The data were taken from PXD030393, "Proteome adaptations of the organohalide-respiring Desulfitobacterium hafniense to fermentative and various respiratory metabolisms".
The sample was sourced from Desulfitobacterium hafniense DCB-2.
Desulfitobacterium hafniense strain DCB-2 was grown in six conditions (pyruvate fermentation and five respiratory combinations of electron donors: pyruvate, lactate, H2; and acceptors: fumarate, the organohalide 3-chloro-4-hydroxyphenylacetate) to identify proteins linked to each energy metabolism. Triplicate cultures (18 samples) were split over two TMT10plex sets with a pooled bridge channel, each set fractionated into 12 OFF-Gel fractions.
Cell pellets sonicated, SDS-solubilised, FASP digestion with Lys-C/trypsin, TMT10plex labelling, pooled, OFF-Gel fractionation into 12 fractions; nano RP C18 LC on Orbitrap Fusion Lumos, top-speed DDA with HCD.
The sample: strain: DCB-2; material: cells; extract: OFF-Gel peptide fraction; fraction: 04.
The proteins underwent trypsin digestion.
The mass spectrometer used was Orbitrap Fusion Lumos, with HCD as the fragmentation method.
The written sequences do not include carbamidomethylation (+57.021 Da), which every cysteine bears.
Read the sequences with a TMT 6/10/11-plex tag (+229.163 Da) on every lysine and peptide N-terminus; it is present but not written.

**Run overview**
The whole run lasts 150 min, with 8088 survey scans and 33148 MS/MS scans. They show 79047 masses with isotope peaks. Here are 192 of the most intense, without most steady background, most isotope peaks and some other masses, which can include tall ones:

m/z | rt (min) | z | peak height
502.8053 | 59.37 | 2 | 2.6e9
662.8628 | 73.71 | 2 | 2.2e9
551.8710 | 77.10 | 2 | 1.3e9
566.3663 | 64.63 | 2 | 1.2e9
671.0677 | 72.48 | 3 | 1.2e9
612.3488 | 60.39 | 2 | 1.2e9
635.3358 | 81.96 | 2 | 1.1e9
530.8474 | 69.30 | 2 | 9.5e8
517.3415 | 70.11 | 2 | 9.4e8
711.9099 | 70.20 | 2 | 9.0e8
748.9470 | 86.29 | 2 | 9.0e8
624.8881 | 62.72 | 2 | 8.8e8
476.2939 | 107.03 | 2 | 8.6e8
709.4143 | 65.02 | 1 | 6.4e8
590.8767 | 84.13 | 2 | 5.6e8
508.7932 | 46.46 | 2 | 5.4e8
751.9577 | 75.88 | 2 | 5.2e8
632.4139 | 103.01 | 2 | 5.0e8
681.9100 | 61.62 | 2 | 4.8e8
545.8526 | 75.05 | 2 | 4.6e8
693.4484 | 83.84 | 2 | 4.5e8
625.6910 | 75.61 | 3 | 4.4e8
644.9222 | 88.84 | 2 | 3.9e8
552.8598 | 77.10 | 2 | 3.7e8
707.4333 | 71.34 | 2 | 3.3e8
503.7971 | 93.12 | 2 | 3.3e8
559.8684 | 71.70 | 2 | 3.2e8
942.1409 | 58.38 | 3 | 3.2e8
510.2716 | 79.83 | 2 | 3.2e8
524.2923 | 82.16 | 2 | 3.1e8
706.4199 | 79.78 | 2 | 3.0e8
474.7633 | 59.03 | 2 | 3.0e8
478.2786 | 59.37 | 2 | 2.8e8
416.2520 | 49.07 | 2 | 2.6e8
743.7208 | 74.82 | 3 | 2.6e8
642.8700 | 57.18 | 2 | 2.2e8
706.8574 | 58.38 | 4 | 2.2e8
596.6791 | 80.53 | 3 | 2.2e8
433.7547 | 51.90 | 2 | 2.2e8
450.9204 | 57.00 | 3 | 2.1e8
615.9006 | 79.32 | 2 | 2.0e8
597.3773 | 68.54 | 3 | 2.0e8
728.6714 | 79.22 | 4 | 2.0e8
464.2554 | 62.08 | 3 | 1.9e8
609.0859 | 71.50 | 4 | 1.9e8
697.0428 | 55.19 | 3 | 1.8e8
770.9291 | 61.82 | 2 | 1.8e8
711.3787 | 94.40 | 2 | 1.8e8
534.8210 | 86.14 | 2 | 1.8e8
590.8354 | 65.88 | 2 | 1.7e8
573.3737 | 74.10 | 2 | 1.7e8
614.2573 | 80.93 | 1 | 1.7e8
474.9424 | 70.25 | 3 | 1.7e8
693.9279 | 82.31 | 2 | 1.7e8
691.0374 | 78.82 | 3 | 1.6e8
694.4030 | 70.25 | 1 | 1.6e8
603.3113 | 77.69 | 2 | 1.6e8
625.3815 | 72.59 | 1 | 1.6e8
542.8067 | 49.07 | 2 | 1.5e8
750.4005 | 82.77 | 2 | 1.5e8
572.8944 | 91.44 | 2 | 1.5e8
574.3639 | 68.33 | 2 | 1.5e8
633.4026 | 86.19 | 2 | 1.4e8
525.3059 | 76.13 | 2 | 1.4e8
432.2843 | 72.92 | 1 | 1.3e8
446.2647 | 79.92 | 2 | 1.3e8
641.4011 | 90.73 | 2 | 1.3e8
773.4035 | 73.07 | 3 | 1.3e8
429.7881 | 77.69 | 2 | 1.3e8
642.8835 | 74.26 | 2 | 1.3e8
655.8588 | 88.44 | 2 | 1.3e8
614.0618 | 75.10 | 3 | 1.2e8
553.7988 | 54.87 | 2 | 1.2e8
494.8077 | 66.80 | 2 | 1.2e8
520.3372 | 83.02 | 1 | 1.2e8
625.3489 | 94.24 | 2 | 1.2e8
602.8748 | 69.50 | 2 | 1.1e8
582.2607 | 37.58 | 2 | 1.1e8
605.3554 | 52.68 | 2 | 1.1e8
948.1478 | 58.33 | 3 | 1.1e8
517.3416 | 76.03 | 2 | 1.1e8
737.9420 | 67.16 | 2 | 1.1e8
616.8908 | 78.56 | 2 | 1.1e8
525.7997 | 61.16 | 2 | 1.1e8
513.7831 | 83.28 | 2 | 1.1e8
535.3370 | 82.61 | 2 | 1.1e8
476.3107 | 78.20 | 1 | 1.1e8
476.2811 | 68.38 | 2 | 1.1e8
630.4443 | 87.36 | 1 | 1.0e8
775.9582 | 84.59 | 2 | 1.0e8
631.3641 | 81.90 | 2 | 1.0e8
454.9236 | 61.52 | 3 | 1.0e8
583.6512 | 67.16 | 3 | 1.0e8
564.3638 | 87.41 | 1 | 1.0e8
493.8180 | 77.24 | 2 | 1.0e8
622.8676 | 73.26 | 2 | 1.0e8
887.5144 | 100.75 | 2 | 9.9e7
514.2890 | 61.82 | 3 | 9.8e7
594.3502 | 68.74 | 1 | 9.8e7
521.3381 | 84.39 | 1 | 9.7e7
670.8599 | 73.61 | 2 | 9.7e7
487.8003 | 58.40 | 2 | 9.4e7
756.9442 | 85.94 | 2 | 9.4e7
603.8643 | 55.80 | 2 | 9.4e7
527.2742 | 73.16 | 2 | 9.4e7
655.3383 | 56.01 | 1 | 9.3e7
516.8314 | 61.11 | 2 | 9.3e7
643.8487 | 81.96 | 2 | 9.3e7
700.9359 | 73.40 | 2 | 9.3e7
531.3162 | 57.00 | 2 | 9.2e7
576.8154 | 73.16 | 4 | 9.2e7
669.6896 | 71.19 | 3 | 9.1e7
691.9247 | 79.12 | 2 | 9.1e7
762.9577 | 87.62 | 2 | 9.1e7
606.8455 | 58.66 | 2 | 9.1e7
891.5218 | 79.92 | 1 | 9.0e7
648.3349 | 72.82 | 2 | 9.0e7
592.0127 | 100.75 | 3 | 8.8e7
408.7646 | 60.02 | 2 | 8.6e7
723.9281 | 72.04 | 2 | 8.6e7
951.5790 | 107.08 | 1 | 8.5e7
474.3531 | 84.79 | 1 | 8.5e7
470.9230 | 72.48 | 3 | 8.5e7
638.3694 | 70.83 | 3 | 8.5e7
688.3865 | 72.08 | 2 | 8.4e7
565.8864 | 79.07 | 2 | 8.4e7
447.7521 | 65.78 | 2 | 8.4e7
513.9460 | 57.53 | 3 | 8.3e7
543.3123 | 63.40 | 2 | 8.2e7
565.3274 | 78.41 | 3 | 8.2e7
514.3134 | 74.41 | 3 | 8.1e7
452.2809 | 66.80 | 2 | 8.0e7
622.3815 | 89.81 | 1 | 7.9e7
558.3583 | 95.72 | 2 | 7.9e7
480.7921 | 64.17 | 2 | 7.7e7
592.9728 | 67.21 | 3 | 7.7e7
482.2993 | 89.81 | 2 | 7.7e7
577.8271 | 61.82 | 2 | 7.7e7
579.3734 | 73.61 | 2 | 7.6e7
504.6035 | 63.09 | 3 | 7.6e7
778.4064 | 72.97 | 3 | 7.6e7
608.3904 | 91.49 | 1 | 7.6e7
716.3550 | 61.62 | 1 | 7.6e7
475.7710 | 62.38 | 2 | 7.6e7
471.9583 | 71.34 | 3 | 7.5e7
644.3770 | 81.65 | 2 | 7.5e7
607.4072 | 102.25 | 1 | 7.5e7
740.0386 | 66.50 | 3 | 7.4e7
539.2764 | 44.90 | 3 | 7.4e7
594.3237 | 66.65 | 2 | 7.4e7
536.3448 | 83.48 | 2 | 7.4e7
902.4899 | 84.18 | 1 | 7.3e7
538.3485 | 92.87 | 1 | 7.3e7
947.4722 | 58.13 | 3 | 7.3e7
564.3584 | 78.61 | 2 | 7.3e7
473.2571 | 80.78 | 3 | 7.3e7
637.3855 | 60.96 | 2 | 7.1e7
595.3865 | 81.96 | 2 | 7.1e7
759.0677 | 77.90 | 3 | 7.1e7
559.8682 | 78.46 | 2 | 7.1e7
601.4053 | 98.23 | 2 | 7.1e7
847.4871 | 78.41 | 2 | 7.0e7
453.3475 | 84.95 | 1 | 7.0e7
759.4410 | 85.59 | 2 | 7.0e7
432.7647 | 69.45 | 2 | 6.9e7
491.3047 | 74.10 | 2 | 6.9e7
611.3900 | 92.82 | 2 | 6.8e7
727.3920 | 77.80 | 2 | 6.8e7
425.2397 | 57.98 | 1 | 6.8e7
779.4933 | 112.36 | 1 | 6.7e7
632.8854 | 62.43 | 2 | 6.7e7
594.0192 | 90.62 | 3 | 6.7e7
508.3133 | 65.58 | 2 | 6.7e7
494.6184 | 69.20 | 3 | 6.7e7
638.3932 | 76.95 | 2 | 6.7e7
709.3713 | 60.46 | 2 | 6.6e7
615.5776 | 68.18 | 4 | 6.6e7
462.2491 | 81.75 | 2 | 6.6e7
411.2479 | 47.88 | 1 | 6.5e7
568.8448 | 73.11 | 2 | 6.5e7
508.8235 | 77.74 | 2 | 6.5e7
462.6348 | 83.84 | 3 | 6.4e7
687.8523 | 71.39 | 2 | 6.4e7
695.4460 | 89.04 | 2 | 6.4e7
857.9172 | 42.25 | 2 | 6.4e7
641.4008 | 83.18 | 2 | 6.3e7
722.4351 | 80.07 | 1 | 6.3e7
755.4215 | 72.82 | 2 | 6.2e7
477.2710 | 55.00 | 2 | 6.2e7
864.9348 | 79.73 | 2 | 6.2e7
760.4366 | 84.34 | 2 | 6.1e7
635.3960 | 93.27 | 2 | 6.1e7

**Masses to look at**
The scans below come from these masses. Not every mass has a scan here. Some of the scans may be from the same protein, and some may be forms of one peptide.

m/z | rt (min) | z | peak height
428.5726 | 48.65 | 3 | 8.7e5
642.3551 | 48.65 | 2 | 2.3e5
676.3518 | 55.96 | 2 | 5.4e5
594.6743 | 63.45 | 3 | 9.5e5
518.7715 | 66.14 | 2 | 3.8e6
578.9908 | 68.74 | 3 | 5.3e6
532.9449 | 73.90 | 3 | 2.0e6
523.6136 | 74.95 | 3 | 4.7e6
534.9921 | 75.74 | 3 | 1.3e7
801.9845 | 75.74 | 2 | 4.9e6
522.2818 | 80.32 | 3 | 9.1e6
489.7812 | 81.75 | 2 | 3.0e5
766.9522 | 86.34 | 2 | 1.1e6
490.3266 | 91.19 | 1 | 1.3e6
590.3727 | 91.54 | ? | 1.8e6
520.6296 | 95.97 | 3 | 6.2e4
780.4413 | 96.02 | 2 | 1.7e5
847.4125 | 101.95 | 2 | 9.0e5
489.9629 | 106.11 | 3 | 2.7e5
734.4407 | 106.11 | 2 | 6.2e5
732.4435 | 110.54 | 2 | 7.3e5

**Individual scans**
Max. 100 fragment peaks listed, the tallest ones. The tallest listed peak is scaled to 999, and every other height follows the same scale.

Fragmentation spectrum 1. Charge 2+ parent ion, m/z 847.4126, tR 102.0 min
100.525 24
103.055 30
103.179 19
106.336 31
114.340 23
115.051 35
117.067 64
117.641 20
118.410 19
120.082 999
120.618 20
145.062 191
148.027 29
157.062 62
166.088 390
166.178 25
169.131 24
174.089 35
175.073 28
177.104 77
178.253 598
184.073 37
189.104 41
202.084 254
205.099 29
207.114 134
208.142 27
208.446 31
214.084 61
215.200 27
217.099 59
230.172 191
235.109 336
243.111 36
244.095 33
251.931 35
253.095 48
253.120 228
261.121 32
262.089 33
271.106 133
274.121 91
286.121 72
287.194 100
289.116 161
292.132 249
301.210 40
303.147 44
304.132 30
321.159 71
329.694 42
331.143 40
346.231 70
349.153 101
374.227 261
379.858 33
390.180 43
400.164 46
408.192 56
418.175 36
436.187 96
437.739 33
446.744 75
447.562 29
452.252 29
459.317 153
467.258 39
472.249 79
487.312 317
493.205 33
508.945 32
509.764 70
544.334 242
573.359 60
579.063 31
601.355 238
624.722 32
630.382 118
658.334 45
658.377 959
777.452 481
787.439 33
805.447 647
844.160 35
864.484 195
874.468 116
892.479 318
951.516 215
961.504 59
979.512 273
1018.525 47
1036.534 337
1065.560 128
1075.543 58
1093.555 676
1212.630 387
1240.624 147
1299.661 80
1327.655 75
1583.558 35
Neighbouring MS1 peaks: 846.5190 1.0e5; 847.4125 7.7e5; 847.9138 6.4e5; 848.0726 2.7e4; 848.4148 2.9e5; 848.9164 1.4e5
Top candidate: GSLGGGFSSGGFSGGSF [99%]
Protein: Keratin, type I cytoskeletal 10 (KRT10, P13645, Homo sapiens) (or a close relative), a common contaminant
Fragment annotation: 115.051 GG internal, 117.067 SG-CO internal, 120.082 immonium F, 145.062 SG internal, 157.062 SS-H2O internal, 166.088 y1, 175.073 SS internal, 177.104 GF-CO internal, 184.073 SGG-H2O internal, 202.084 SGG internal, 205.099 GF internal, 230.172 whole tag, 235.109 y2-H2O, 253.120 y2, 287.194 b1, 289.116 SSGG internal, 292.132 y3-H2O, 346.231 a2, 349.153 y4-H2O, 374.227 b2, 436.187 y5-H2O, 459.317 a3, 487.312 b3, 544.334 b4, 573.359 a5, 601.355 b5, 630.382 a6, 658.377 b6, 777.452 a7, 787.439 b7-H2O, 805.447 b7, 864.484 a8, 874.468 b8-H2O, 892.479 b8, 951.516 a9, 961.504 b9-H2O, 979.512 b9, 1018.525 b10-H2O, 1036.534 b10, 1065.560 a11, 1075.543 b11-H2O, 1093.555 b11, 1212.630 a12, 1240.624 b12, 1299.661 a13, 1327.655 b13

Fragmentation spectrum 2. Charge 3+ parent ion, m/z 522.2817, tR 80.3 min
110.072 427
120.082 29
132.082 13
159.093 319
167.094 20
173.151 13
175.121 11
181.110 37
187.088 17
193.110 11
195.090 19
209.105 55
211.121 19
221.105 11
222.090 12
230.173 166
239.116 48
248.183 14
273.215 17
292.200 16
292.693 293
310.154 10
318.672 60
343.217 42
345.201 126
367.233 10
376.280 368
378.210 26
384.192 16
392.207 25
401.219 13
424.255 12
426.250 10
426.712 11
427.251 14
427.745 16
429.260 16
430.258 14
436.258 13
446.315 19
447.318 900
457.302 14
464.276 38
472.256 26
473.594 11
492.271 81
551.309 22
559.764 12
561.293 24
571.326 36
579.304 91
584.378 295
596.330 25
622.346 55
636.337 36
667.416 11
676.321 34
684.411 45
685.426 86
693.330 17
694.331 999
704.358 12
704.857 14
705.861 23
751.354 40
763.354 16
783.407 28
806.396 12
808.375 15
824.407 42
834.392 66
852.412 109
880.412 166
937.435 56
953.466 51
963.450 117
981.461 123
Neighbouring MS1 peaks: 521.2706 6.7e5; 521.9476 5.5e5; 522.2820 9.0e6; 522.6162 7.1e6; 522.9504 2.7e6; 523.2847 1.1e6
Top candidate: DFSDWTHAK [99%]
Protein: nitrite reductase (cytochrome; ammonia-forming) (Dhaf_4234, B8FUH1)
Fragment annotation: 110.072 immonium H, 120.082 immonium F, 159.093 immonium W, 181.110 HA-CO internal, 209.105 HA internal, 211.121 TH-CO internal, 221.105 TH-H2O internal, 230.173 whole tag, 239.116 TH internal, 292.693 y3++, 310.154 THA internal, 343.217 y4++, 345.201 b1, 376.280 y1, 427.251 y5-H2O++, 427.745 y5-NH3++, 436.258 y5++, 447.318 y2, 464.276 a2, 492.271 b2, 551.309 a3, 559.764 b7++, 561.293 b3-H2O, 579.304 b3, 584.378 y3, 667.416 y4-H2O, 676.321 b4-H2O, 685.426 y4, 694.331 b4, 852.412 a5, 880.412 b5, 953.466 a6, 963.450 b6-H2O, 981.461 b6
Probably mixed in: HGPDFVLVAPER/3 at m/z 522.63, with 175.121 y1, 401.219 y3, 424.255 b2, 472.256 y4, 571.326 y5, 636.337 b4, 684.411 y6, 783.407 b5

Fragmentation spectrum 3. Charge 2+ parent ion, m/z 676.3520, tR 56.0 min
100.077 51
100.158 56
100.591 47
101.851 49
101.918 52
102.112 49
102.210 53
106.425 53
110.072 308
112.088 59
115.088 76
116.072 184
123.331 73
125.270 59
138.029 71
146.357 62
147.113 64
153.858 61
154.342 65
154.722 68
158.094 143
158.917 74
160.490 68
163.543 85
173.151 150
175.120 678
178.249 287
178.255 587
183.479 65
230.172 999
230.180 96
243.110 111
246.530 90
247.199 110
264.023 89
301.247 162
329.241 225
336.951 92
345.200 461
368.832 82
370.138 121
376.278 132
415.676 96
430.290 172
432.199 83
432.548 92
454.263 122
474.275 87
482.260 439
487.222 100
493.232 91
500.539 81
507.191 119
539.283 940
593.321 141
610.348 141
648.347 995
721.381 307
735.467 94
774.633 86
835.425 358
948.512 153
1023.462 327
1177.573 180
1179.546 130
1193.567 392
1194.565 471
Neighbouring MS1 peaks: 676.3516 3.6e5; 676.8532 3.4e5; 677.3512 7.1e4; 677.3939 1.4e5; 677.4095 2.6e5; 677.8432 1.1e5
Top candidate: VTM(+31.99)QNLNDR [90%]
Protein: Keratin, type I cytoskeletal 10 (KRT10, P13645, Homo sapiens) (or a close relative), a common contaminant
Fragment annotation: 112.088 immonium R-NH3, 158.094 y1-NH3, 175.120 y1, 230.172 whole tag, 301.247 a1, 329.241 b1, 430.290 b2, 507.191 TM(+31.99)QN internal, 593.321 b3, 721.381 b4, 835.425 b5, 948.512 b6, 1023.462 y8, 1177.573 b8

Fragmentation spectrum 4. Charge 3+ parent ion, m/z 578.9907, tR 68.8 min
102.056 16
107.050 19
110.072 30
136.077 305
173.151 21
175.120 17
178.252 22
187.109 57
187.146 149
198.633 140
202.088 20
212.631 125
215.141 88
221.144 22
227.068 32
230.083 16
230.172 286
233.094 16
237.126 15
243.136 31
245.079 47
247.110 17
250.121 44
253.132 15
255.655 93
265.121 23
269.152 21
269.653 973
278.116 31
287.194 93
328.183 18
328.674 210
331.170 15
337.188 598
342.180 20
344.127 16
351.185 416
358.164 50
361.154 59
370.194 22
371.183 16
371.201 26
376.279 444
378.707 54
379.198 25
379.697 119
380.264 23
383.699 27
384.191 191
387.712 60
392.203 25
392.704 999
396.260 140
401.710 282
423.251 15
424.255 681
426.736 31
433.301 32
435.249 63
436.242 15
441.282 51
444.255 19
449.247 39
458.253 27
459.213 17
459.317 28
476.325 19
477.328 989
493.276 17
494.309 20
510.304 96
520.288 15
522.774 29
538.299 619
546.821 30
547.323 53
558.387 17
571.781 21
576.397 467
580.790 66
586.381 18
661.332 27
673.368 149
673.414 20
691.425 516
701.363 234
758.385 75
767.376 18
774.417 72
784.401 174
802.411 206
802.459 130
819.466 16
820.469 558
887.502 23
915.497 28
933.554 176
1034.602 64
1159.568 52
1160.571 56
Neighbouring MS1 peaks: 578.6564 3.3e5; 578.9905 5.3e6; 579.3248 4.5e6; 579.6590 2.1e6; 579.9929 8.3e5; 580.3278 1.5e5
Top candidate: GHNYTIEDVTK [99%]
Protein: nitrite reductase (cytochrome; ammonia-forming) (Dhaf_4234, B8FUH1)
Fragment annotation: 102.056 immonium E, 110.072 immonium H, 136.077 immonium Y, 187.146 TI-CO internal, 212.631 b2++, 215.141 TI internal, 227.068 ED-H2O internal, 230.172 whole tag, 237.126 YT-CO internal, 243.136 IE internal, 245.079 ED internal, 247.110 YT-H2O internal, 250.121 NY-CO internal, 265.121 YT internal, 269.653 b3++, 278.116 NY internal, 287.194 b1, 342.180 b4-H2O++, 351.185 b4++, 358.164 IED internal, 376.279 y1, 392.704 b5-H2O++, 396.260 a2, 401.710 b5++, 424.255 b2, 449.247 b6-H2O++, 458.253 b6++, 459.213 TIED internal, 459.317 y2-H2O, 477.328 y2, 510.304 a3, 520.288 b3-H2O, 522.774 b7++, 538.299 b3, 558.387 y3-H2O, 576.397 y3, 673.368 a4, 673.414 y4-H2O, 691.425 y4, 701.363 b4, 774.417 a5, 784.401 b5-H2O, 802.411 b5, 802.459 y5-H2O, 820.469 y5, 887.502 a6, 915.497 b6, 933.554 y6, 1034.602 y7, 1159.568 b8, 1160.571 b8 iso1

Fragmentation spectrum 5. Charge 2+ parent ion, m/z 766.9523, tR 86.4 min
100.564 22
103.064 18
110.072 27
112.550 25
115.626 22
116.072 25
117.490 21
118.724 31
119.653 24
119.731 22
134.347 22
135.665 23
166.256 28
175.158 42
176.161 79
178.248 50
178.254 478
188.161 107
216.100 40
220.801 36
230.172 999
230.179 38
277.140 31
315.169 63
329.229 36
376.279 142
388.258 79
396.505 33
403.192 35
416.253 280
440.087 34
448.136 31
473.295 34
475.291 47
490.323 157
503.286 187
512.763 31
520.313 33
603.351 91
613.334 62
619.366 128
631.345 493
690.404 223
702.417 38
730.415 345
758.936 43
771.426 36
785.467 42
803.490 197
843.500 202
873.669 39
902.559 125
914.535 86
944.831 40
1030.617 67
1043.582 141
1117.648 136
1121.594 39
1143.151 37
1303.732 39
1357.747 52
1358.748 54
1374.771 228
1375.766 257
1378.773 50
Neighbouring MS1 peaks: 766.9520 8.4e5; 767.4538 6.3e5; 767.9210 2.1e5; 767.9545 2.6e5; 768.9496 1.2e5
Top candidate: WSQVIAENK [99%]
Protein: Trigger factor domain protein (Dhaf_0732, B8FW10)
Fragment annotation: 216.100 SQ internal, 230.172 whole tag, 315.169 SQV internal, 376.279 y1, 388.258 a1, 416.253 b1, 473.295 y2-NH3, 475.291 a2, 490.323 y2, 503.286 b2, 603.351 a3, 613.334 b3-H2O, 619.366 y3, 631.345 b3, 690.404 y4, 702.417 a4, 730.415 b4, 803.490 y5, 843.500 b5, 902.559 y6, 914.535 b6, 1030.617 y7, 1043.582 b7, 1117.648 y8

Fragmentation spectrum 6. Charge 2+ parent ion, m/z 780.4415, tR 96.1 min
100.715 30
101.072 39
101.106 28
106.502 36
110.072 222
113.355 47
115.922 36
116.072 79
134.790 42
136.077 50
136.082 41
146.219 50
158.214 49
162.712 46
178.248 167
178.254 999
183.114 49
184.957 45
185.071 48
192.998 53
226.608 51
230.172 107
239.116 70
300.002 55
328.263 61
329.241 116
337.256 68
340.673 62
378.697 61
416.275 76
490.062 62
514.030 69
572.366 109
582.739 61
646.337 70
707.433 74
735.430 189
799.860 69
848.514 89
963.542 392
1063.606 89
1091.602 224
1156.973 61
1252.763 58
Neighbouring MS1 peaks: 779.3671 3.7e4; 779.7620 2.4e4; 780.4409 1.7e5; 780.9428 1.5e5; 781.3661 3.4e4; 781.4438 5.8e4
Top candidate: VSVGYLDQHTVL [99%]
Protein: ABC transporter related (Dhaf_3134, B8G096)
Fragment annotation: 101.072 immonium Q, 110.072 immonium H, 136.077 immonium Y, 230.172 whole tag, 329.241 b1, 416.275 b2, 572.366 b4, 707.433 a5, 735.430 b5, 848.514 b6, 963.542 b7, 1063.606 a8, 1091.602 b8

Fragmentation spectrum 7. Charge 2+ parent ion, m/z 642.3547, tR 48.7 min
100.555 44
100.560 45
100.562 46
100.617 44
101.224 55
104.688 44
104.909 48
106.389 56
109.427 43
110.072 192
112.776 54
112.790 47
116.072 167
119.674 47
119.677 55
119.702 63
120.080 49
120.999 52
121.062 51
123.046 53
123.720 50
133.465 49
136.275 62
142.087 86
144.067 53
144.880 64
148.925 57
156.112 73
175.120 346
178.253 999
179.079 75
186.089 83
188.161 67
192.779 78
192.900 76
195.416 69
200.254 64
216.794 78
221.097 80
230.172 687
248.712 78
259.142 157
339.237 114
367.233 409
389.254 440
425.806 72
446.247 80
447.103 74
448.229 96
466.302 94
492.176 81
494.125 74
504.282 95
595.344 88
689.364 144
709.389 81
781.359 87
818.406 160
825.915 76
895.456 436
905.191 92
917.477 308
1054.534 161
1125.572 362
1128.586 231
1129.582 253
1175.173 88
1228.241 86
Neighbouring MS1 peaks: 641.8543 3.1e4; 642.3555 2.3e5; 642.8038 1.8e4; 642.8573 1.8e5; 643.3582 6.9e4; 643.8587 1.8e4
Top candidate: HVENADLTR [99%]
Protein: ABC transporter related (Dhaf_3134, B8G096)
Fragment annotation: 110.072 immonium H, 175.120 y1, 230.172 whole tag, 259.142 y2-NH3, 339.237 a1, 367.233 b1, 389.254 y3, 448.229 b6++, 466.302 b2, 504.282 y4, 595.344 b3, 689.364 y6, 709.389 b4, 818.406 y7, 895.456 b6, 917.477 y8

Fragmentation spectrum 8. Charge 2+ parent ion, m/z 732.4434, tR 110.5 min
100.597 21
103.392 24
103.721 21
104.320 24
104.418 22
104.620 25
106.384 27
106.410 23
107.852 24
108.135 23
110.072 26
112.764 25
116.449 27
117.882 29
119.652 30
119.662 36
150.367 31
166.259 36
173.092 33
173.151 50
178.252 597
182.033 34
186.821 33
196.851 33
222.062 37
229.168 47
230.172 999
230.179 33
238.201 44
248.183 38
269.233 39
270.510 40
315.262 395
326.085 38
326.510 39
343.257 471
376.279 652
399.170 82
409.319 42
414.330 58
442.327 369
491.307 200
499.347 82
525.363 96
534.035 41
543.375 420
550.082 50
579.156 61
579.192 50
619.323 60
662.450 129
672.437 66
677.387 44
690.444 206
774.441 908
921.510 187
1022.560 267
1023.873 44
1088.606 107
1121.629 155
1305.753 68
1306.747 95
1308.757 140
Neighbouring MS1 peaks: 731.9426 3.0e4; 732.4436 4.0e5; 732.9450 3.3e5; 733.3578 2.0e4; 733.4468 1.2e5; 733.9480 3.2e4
Top candidate: IVTFPWDK [99%]
Protein: nitrite reductase (cytochrome; ammonia-forming) (Dhaf_4234, B8FUH1)
Fragment annotation: 230.172 whole tag, 315.262 a1, 343.257 b1, 376.279 y1, 399.170 PWD internal, 414.330 a2, 442.327 b2, 491.307 y2, 525.363 b3-H2O, 543.375 b3, 662.450 a4, 672.437 b4-H2O, 677.387 y3, 690.444 b4, 774.441 y4, 921.510 y5, 1022.560 y6, 1088.606 b7, 1121.629 y7

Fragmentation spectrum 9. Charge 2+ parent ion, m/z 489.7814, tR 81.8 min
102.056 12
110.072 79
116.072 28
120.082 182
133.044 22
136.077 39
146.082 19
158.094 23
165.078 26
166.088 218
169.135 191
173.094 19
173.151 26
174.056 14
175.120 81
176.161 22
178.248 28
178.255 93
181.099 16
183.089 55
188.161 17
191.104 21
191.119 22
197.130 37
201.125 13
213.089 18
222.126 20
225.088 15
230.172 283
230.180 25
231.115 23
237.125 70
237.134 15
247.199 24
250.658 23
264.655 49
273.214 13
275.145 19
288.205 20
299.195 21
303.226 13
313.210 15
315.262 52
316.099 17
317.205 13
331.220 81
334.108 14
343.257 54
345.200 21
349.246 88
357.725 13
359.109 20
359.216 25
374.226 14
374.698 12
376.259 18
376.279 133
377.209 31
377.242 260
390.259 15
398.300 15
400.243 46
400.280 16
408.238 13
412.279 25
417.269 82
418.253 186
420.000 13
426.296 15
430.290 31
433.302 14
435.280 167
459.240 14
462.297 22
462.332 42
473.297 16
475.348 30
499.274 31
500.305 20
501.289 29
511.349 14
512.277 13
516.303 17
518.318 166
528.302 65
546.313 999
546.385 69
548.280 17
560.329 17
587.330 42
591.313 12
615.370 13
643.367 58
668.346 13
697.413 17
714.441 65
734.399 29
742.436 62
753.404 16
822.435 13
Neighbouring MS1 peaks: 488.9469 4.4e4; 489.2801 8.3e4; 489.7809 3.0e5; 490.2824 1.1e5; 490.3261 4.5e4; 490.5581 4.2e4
Top candidate: TSQPVAF [98%]
Protein: nitrite reductase (cytochrome; ammonia-forming) (Dhaf_4234, B8FUH1)
Fragment annotation: 120.082 immonium F, 166.088 y1, 169.135 PV-CO internal, 197.130 PV internal, 230.172 whole tag, 237.125 y2, 303.226 a1, 331.220 b1, 390.259 a2, 400.243 b2-H2O, 418.253 b2, 518.318 a3, 528.302 b3-H2O, 546.313 b3, 615.370 a4, 643.367 b4, 714.441 a5, 742.436 b5

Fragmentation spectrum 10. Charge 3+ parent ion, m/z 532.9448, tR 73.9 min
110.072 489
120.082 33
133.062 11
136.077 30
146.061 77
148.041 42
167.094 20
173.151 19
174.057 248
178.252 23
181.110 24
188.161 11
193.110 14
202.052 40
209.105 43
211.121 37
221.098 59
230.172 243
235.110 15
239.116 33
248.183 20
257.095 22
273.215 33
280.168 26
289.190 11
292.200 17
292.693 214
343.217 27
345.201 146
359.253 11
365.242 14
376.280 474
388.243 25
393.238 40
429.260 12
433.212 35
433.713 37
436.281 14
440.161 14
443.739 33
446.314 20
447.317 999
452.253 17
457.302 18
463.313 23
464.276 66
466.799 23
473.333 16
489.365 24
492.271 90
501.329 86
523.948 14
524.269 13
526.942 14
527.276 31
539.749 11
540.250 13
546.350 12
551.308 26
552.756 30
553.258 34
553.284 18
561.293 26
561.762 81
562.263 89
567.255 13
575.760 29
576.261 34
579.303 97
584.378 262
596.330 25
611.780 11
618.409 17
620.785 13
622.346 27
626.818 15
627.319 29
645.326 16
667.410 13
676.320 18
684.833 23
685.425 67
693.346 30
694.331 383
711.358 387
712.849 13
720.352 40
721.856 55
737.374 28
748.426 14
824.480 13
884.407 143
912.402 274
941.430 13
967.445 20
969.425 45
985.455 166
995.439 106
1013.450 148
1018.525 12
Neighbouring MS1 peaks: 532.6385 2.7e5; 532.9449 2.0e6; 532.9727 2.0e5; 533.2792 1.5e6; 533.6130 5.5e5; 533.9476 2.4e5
Compared with scan 2, this peptide measures about 31.99 Da heavier. The peaks in common include scan 2's b3, b4, y1, y2, y3, y3++, y4 and y4++. Shifted by that mass, divided by the ion's charge: scan 2's b5 to 912.402, b6 to 1013.450, b7++ to 575.760, y5++ to 452.253.
Top candidate: DFSDW(+31.99)THAK [90%]
Protein: nitrite reductase (cytochrome; ammonia-forming) (Dhaf_4234, B8FUH1)
Fragment annotation: 110.072 immonium H, 120.082 immonium F, 181.110 HA-CO internal, 209.105 HA internal, 211.121 TH-CO internal, 230.172 whole tag, 235.110 FS internal, 239.116 TH internal, 292.693 y3++, 343.217 y4++, 345.201 b1, 359.253 y1-NH3, 376.280 y1, 443.739 y5-NH3++, 447.317 y2, 452.253 y5++, 464.276 a2, 492.271 b2, 526.942 precursor-H2O+++, 551.308 a3, 553.284 y7++, 561.293 b3-H2O, 575.760 b7++, 576.261 b7++ iso1, 579.303 b3, 584.378 y3, 626.818 y8++, 667.410 y4-H2O, 676.320 b4-H2O, 685.425 y4, 694.331 b4, 884.407 a5, 912.402 b5, 985.455 a6, 995.439 b6-H2O, 1013.450 b6, 1018.525 y6

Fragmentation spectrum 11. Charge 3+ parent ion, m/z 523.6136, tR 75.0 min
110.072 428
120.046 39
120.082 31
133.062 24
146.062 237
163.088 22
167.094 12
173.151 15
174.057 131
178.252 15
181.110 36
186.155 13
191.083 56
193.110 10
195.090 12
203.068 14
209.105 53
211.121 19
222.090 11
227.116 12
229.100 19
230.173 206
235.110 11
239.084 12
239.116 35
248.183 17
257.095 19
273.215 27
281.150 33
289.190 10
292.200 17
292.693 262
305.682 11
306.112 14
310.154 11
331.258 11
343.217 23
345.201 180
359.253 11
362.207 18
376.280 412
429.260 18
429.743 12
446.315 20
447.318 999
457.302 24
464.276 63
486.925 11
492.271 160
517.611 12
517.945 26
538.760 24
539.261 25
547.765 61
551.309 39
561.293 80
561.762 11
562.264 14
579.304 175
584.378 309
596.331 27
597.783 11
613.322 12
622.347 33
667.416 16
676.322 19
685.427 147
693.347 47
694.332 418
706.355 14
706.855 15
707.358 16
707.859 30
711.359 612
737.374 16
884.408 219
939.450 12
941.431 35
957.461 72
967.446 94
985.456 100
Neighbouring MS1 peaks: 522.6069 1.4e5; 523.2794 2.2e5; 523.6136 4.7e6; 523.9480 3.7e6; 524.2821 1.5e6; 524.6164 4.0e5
Compared with scan 2, this peptide measures about 4.00 Da heavier. Shared peaks include scan 2's b3, b4, y1, y2, y3, y3++, y4 and y4++. Moved by the same mass, divided by the ion's charge: that scan's b5 to 884.408, b6 to 985.456, b7++ to 561.762.
Top candidate: DFSDW(+3.99)THAK [90%]
Protein: nitrite reductase (cytochrome; ammonia-forming) (Dhaf_4234, B8FUH1)
Fragment annotation: 110.072 immonium H, 120.082 immonium F, 181.110 HA-CO internal, 203.068 SD internal, 209.105 HA internal, 211.121 TH-CO internal, 230.173 whole tag, 235.110 FS internal, 239.116 TH internal, 292.693 y3++, 306.112 DW(+3.99) internal, 310.154 THA internal, 343.217 y4++, 345.201 b1, 359.253 y1-NH3, 376.280 y1, 429.743 y5-NH3++, 447.318 y2, 464.276 a2, 492.271 b2, 517.611 precursor-H2O+++, 551.309 a3, 561.293 b3-H2O, 561.762 b7++, 562.264 b7++ iso1, 579.304 b3, 584.378 y3, 667.416 y4-H2O, 676.322 b4-H2O, 685.427 y4, 694.332 b4, 884.408 b5, 957.461 a6, 967.446 b6-H2O, 985.456 b6

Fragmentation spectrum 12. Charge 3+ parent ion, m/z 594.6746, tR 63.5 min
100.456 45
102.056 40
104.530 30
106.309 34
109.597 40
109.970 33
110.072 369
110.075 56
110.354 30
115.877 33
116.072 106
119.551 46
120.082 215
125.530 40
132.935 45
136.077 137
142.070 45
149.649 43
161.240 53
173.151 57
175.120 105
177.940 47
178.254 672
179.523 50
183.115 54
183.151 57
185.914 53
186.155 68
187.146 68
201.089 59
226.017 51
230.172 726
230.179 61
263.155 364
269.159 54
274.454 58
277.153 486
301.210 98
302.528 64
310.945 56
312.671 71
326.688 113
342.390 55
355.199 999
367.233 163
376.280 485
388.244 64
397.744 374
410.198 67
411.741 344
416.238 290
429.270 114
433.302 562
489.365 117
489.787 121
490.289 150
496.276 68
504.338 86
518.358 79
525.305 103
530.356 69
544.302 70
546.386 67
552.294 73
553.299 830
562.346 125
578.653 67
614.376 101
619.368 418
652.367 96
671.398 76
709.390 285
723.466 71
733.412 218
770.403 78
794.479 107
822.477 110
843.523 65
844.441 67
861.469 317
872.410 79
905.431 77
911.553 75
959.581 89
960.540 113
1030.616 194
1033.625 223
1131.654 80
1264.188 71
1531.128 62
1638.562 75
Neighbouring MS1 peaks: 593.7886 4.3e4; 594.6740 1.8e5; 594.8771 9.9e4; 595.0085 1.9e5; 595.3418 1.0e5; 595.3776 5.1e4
Top candidate: GEHVGLVGANGEGK [99%]
Protein: ABC transporter related (Dhaf_3134, B8G096)
Fragment annotation: 102.056 immonium E, 110.072 immonium H, 230.172 whole tag, 277.153 b3++, 326.688 b4++, 355.199 b5++, 376.280 y1, 388.244 a2, 411.741 b6++, 416.238 b2, 433.302 y2, 489.787 b8++, 490.289 b8++ iso1, 525.305 b9++, 553.299 b3, 562.346 y3, 619.368 y4, 652.367 b4, 709.390 b5, 733.412 y5, 794.479 a6, 822.477 b6, 844.441 y7-NH3, 861.469 y7, 960.540 y8

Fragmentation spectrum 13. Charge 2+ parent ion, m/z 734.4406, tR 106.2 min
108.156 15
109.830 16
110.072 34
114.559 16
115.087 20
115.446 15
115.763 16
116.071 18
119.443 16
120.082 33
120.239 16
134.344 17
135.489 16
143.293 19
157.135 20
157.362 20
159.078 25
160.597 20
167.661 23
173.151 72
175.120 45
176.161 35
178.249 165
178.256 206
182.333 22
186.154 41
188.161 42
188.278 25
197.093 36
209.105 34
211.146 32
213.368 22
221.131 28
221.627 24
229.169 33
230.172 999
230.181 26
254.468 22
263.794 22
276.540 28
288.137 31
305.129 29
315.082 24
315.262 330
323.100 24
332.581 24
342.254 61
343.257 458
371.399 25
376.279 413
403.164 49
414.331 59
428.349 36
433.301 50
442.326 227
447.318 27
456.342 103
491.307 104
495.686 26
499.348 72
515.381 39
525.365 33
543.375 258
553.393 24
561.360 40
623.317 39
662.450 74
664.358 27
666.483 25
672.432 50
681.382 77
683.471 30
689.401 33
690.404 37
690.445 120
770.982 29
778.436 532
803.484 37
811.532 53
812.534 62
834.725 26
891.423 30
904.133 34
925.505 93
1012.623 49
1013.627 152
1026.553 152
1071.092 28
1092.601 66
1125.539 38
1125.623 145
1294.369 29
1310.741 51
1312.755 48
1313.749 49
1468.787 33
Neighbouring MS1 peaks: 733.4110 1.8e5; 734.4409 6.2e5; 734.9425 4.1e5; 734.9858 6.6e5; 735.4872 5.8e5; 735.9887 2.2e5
Relative to scan 8, the neutral mass is about 3.99 Da heavier. Shared peaks include scan 8's b1, b2, b3, b4, y1 and y2. Shifted by that mass: scan 8's b7 to 1092.601, y3 to 681.382, y4 to 778.436, y5 to 925.505, y6 to 1026.553.
Top candidate: IVTFPW(+3.99)DK [90%]
Protein: nitrite reductase (cytochrome; ammonia-forming) (Dhaf_4234, B8FUH1)
Fragment annotation: 120.082 immonium F, 230.172 whole tag, 288.137 PW(+3.99) internal, 315.262 a1, 343.257 b1, 376.279 y1, 403.164 PW(+3.99)D internal, 414.331 a2, 442.326 b2, 491.307 y2, 515.381 a3, 525.365 b3-H2O, 543.375 b3, 662.450 a4, 664.358 y3-NH3, 672.432 b4-H2O, 681.382 y3, 690.445 b4, 778.436 y4, 925.505 y5, 1026.553 y6, 1092.601 b7, 1125.623 y7

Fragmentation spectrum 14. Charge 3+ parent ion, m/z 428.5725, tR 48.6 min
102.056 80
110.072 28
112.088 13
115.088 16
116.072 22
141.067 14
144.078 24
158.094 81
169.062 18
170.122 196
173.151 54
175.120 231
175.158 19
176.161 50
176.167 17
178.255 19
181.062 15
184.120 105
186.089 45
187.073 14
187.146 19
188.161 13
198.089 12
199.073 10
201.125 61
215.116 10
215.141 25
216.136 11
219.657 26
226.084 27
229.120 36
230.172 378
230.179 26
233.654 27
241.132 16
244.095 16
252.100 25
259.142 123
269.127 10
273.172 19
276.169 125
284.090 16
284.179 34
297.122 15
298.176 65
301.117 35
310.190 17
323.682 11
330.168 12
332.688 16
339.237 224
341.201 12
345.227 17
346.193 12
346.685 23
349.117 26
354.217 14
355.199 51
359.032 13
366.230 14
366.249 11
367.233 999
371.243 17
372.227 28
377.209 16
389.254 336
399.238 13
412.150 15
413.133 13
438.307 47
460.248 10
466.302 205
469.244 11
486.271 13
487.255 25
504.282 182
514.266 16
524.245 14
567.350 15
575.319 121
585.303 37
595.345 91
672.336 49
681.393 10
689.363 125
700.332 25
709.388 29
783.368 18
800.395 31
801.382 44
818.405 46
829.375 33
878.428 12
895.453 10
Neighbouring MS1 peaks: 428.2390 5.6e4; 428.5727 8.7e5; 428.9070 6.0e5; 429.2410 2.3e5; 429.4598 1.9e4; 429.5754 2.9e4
Same neutral mass as scan 7, in a different charge state and at about the same time. Recurring here: scan 7's b3, b4, b6, y1, y3, y4, y6 and y7.
Top candidate: HVENADLTR [99%]
Protein: ABC transporter related (Dhaf_3134, B8G096)
Fragment annotation: 102.056 immonium E, 110.072 immonium H, 112.088 immonium R-NH3, 158.094 y1-NH3, 175.120 y1, 184.120 b1++, 186.089 NA internal, 187.073 AD internal, 187.146 LT-CO internal, 201.125 VE-CO internal, 215.141 LT internal, 226.084 EN-H2O internal, 229.120 VE internal, 230.172 whole tag, 233.654 b2++, 244.095 EN internal, 259.142 y2-NH3, 276.169 y2, 298.176 b3++, 301.117 NAD internal, 330.168 DLT internal, 339.237 a1, 346.193 b4-H2O++, 346.685 b4-NH3++, 355.199 b4++, 367.233 b1, 371.243 y3-H2O, 372.227 y3-NH3, 389.254 y3, 438.307 a2, 466.302 b2, 486.271 y4-H2O, 487.255 y4-NH3, 504.282 y4, 567.350 a3, 575.319 y5, 595.345 b3, 672.336 y6-NH3, 681.393 a4, 689.363 y6, 709.388 b4, 800.395 y7-H2O, 801.382 y7-NH3, 818.405 y7, 878.428 b6-NH3, 895.453 b6

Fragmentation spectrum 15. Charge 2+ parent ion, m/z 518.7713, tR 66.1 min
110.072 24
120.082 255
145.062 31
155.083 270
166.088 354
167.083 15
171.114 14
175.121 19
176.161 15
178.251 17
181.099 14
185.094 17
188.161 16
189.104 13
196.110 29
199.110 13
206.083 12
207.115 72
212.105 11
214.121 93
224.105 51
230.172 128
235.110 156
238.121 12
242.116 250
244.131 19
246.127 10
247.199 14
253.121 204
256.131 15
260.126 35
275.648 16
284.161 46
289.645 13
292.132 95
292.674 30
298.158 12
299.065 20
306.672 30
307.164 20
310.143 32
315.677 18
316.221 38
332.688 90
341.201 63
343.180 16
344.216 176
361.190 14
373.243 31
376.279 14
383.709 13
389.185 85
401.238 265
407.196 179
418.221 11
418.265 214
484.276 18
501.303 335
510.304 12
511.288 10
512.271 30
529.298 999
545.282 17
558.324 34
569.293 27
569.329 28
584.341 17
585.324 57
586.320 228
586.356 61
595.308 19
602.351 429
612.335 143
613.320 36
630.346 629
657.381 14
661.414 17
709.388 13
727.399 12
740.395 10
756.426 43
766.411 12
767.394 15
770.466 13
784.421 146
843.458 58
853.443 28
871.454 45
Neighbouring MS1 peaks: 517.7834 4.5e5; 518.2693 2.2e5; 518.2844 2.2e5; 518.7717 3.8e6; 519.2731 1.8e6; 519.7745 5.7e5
Top candidate: NGQTPGSF [99%]
Protein: Trigger factor domain protein (Dhaf_0732, B8FW10)
Fragment annotation: 120.082 immonium F, 145.062 GS internal, 155.083 PG internal, 166.088 y1, 171.114 TP-CO internal, 181.099 TP-H2O internal, 199.110 TP internal, 224.105 PGS-H2O internal, 230.172 whole tag, 235.110 y2-H2O, 238.121 TPG-H2O internal, 242.116 PGS internal, 253.121 y2, 256.131 TPG internal, 292.132 y3-H2O, 310.143 y3, 316.221 a1, 344.216 b1, 373.243 a2, 389.185 y4-H2O, 401.238 b2, 407.196 y4, 501.303 a3, 511.288 b3-H2O, 512.271 b3-NH3, 529.298 b3, 602.351 a4, 612.335 b4-H2O, 613.320 b4-NH3, 630.346 b4, 709.388 b5-H2O, 727.399 b5, 756.426 a6, 766.411 b6-H2O, 767.394 b6-NH3, 784.421 b6, 843.458 a7, 853.443 b7-H2O, 871.454 b7

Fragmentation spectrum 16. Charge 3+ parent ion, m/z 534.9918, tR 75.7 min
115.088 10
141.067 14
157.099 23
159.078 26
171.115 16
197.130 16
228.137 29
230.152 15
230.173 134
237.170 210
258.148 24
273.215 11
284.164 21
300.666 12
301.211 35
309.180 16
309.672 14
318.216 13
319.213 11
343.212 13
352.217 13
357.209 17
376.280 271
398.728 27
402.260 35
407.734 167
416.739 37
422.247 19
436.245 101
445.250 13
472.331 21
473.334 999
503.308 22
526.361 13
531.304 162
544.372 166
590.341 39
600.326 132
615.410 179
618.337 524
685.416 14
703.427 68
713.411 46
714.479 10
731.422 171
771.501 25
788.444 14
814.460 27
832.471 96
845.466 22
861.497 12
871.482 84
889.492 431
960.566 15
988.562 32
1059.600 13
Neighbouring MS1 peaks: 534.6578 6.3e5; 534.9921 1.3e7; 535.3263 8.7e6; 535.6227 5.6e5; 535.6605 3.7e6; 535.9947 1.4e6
Top candidate: ATESITGVAAPK [99%]
Protein: nitrite reductase (cytochrome; ammonia-forming) (Dhaf_4234, B8FUH1)
Fragment annotation: 141.067 TG-H2O internal, 157.099 GV internal, 159.078 TG internal, 171.115 VA internal, 228.137 GVA internal, 230.173 whole tag, 237.170 y2++, 258.148 TGV internal, 273.215 a1, 301.211 b1, 376.280 y1, 402.260 b2, 473.334 y2, 503.308 a3, 526.361 y3-H2O, 531.304 b3, 544.372 y3, 590.341 a4, 600.326 b4-H2O, 615.410 y4, 618.337 b4, 703.427 a5, 713.411 b5-H2O, 714.479 y5, 731.422 b5, 771.501 y6, 814.460 b6-H2O, 832.471 b6, 861.497 a7, 871.482 b7-H2O, 889.492 b7, 960.566 a8, 988.562 b8, 1059.600 b9

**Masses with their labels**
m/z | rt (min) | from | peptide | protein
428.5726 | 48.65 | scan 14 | HVENADLTR | ABC transporter related (B8G096)
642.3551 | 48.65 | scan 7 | HVENADLTR | ABC transporter related (B8G096)
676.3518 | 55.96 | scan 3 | VTM(+31.99)QNLNDR | KRT10 of Homo sapiens (or a close relative), a contaminant
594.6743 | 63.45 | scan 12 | GEHVGLVGANGEGK | ABC transporter related (B8G096)
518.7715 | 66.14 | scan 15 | NGQTPGSF | Trigger factor domain protein (B8FW10)
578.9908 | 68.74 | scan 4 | GHNYTIEDVTK | nitrite reductase (cytochrome; ammonia-forming) (B8FUH1)
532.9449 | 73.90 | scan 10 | DFSDW(+31.99)THAK | nitrite reductase (cytochrome; ammonia-forming) (B8FUH1)
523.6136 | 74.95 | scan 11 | DFSDW(+3.99)THAK | nitrite reductase (cytochrome; ammonia-forming) (B8FUH1)
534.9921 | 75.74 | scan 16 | ATESITGVAAPK | nitrite reductase (cytochrome; ammonia-forming) (B8FUH1)
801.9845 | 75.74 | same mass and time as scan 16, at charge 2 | ATESITGVAAPK | nitrite reductase (cytochrome; ammonia-forming) (B8FUH1)
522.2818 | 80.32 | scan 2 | DFSDWTHAK | nitrite reductase (cytochrome; ammonia-forming) (B8FUH1)
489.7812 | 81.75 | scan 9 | TSQPVAF | nitrite reductase (cytochrome; ammonia-forming) (B8FUH1)
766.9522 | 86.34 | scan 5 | WSQVIAENK | Trigger factor domain protein (B8FW10)
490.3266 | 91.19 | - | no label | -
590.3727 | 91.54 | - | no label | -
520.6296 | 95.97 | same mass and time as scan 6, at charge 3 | VSVGYLDQHTVL | ABC transporter related (B8G096)
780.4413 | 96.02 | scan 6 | VSVGYLDQHTVL | ABC transporter related (B8G096)
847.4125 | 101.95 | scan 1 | GSLGGGFSSGGFSGGSF | KRT10 of Homo sapiens (or a close relative), a contaminant
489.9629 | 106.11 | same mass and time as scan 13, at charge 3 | IVTFPW(+3.99)DK | nitrite reductase (cytochrome; ammonia-forming) (B8FUH1)
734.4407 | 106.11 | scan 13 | IVTFPW(+3.99)DK | nitrite reductase (cytochrome; ammonia-forming) (B8FUH1)
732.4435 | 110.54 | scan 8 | IVTFPWDK | nitrite reductase (cytochrome; ammonia-forming) (B8FUH1)

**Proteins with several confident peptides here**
- Scans 1 and 3: 2 peptides of Keratin, type I cytoskeletal 10 (KRT10, P13645, Homo sapiens), a common contaminant. These scans cover residues 41-57 and 148-156 of its 584 residues.
- Scans 2, 4, 8, 9, 10, 11, 13 and 16: 5 peptides of nitrite reductase (cytochrome; ammonia-forming) (Dhaf_4234, B8FUH1). These scans cover residues 14-20, 91-101, 207-214, 229-237 and 398-409 of its 434 residues.
- Scans 5 and 15: 2 peptides of Trigger factor domain protein (Dhaf_0732, B8FW10). These scans cover residues 167-175 and 301-308 of its 311 residues.
- Scans 6, 7, 12 and 14: 3 peptides of ABC transporter related (Dhaf_3134, B8G096). These scans cover residues 29-42, 66-77 and 231-239 of its 518 residues.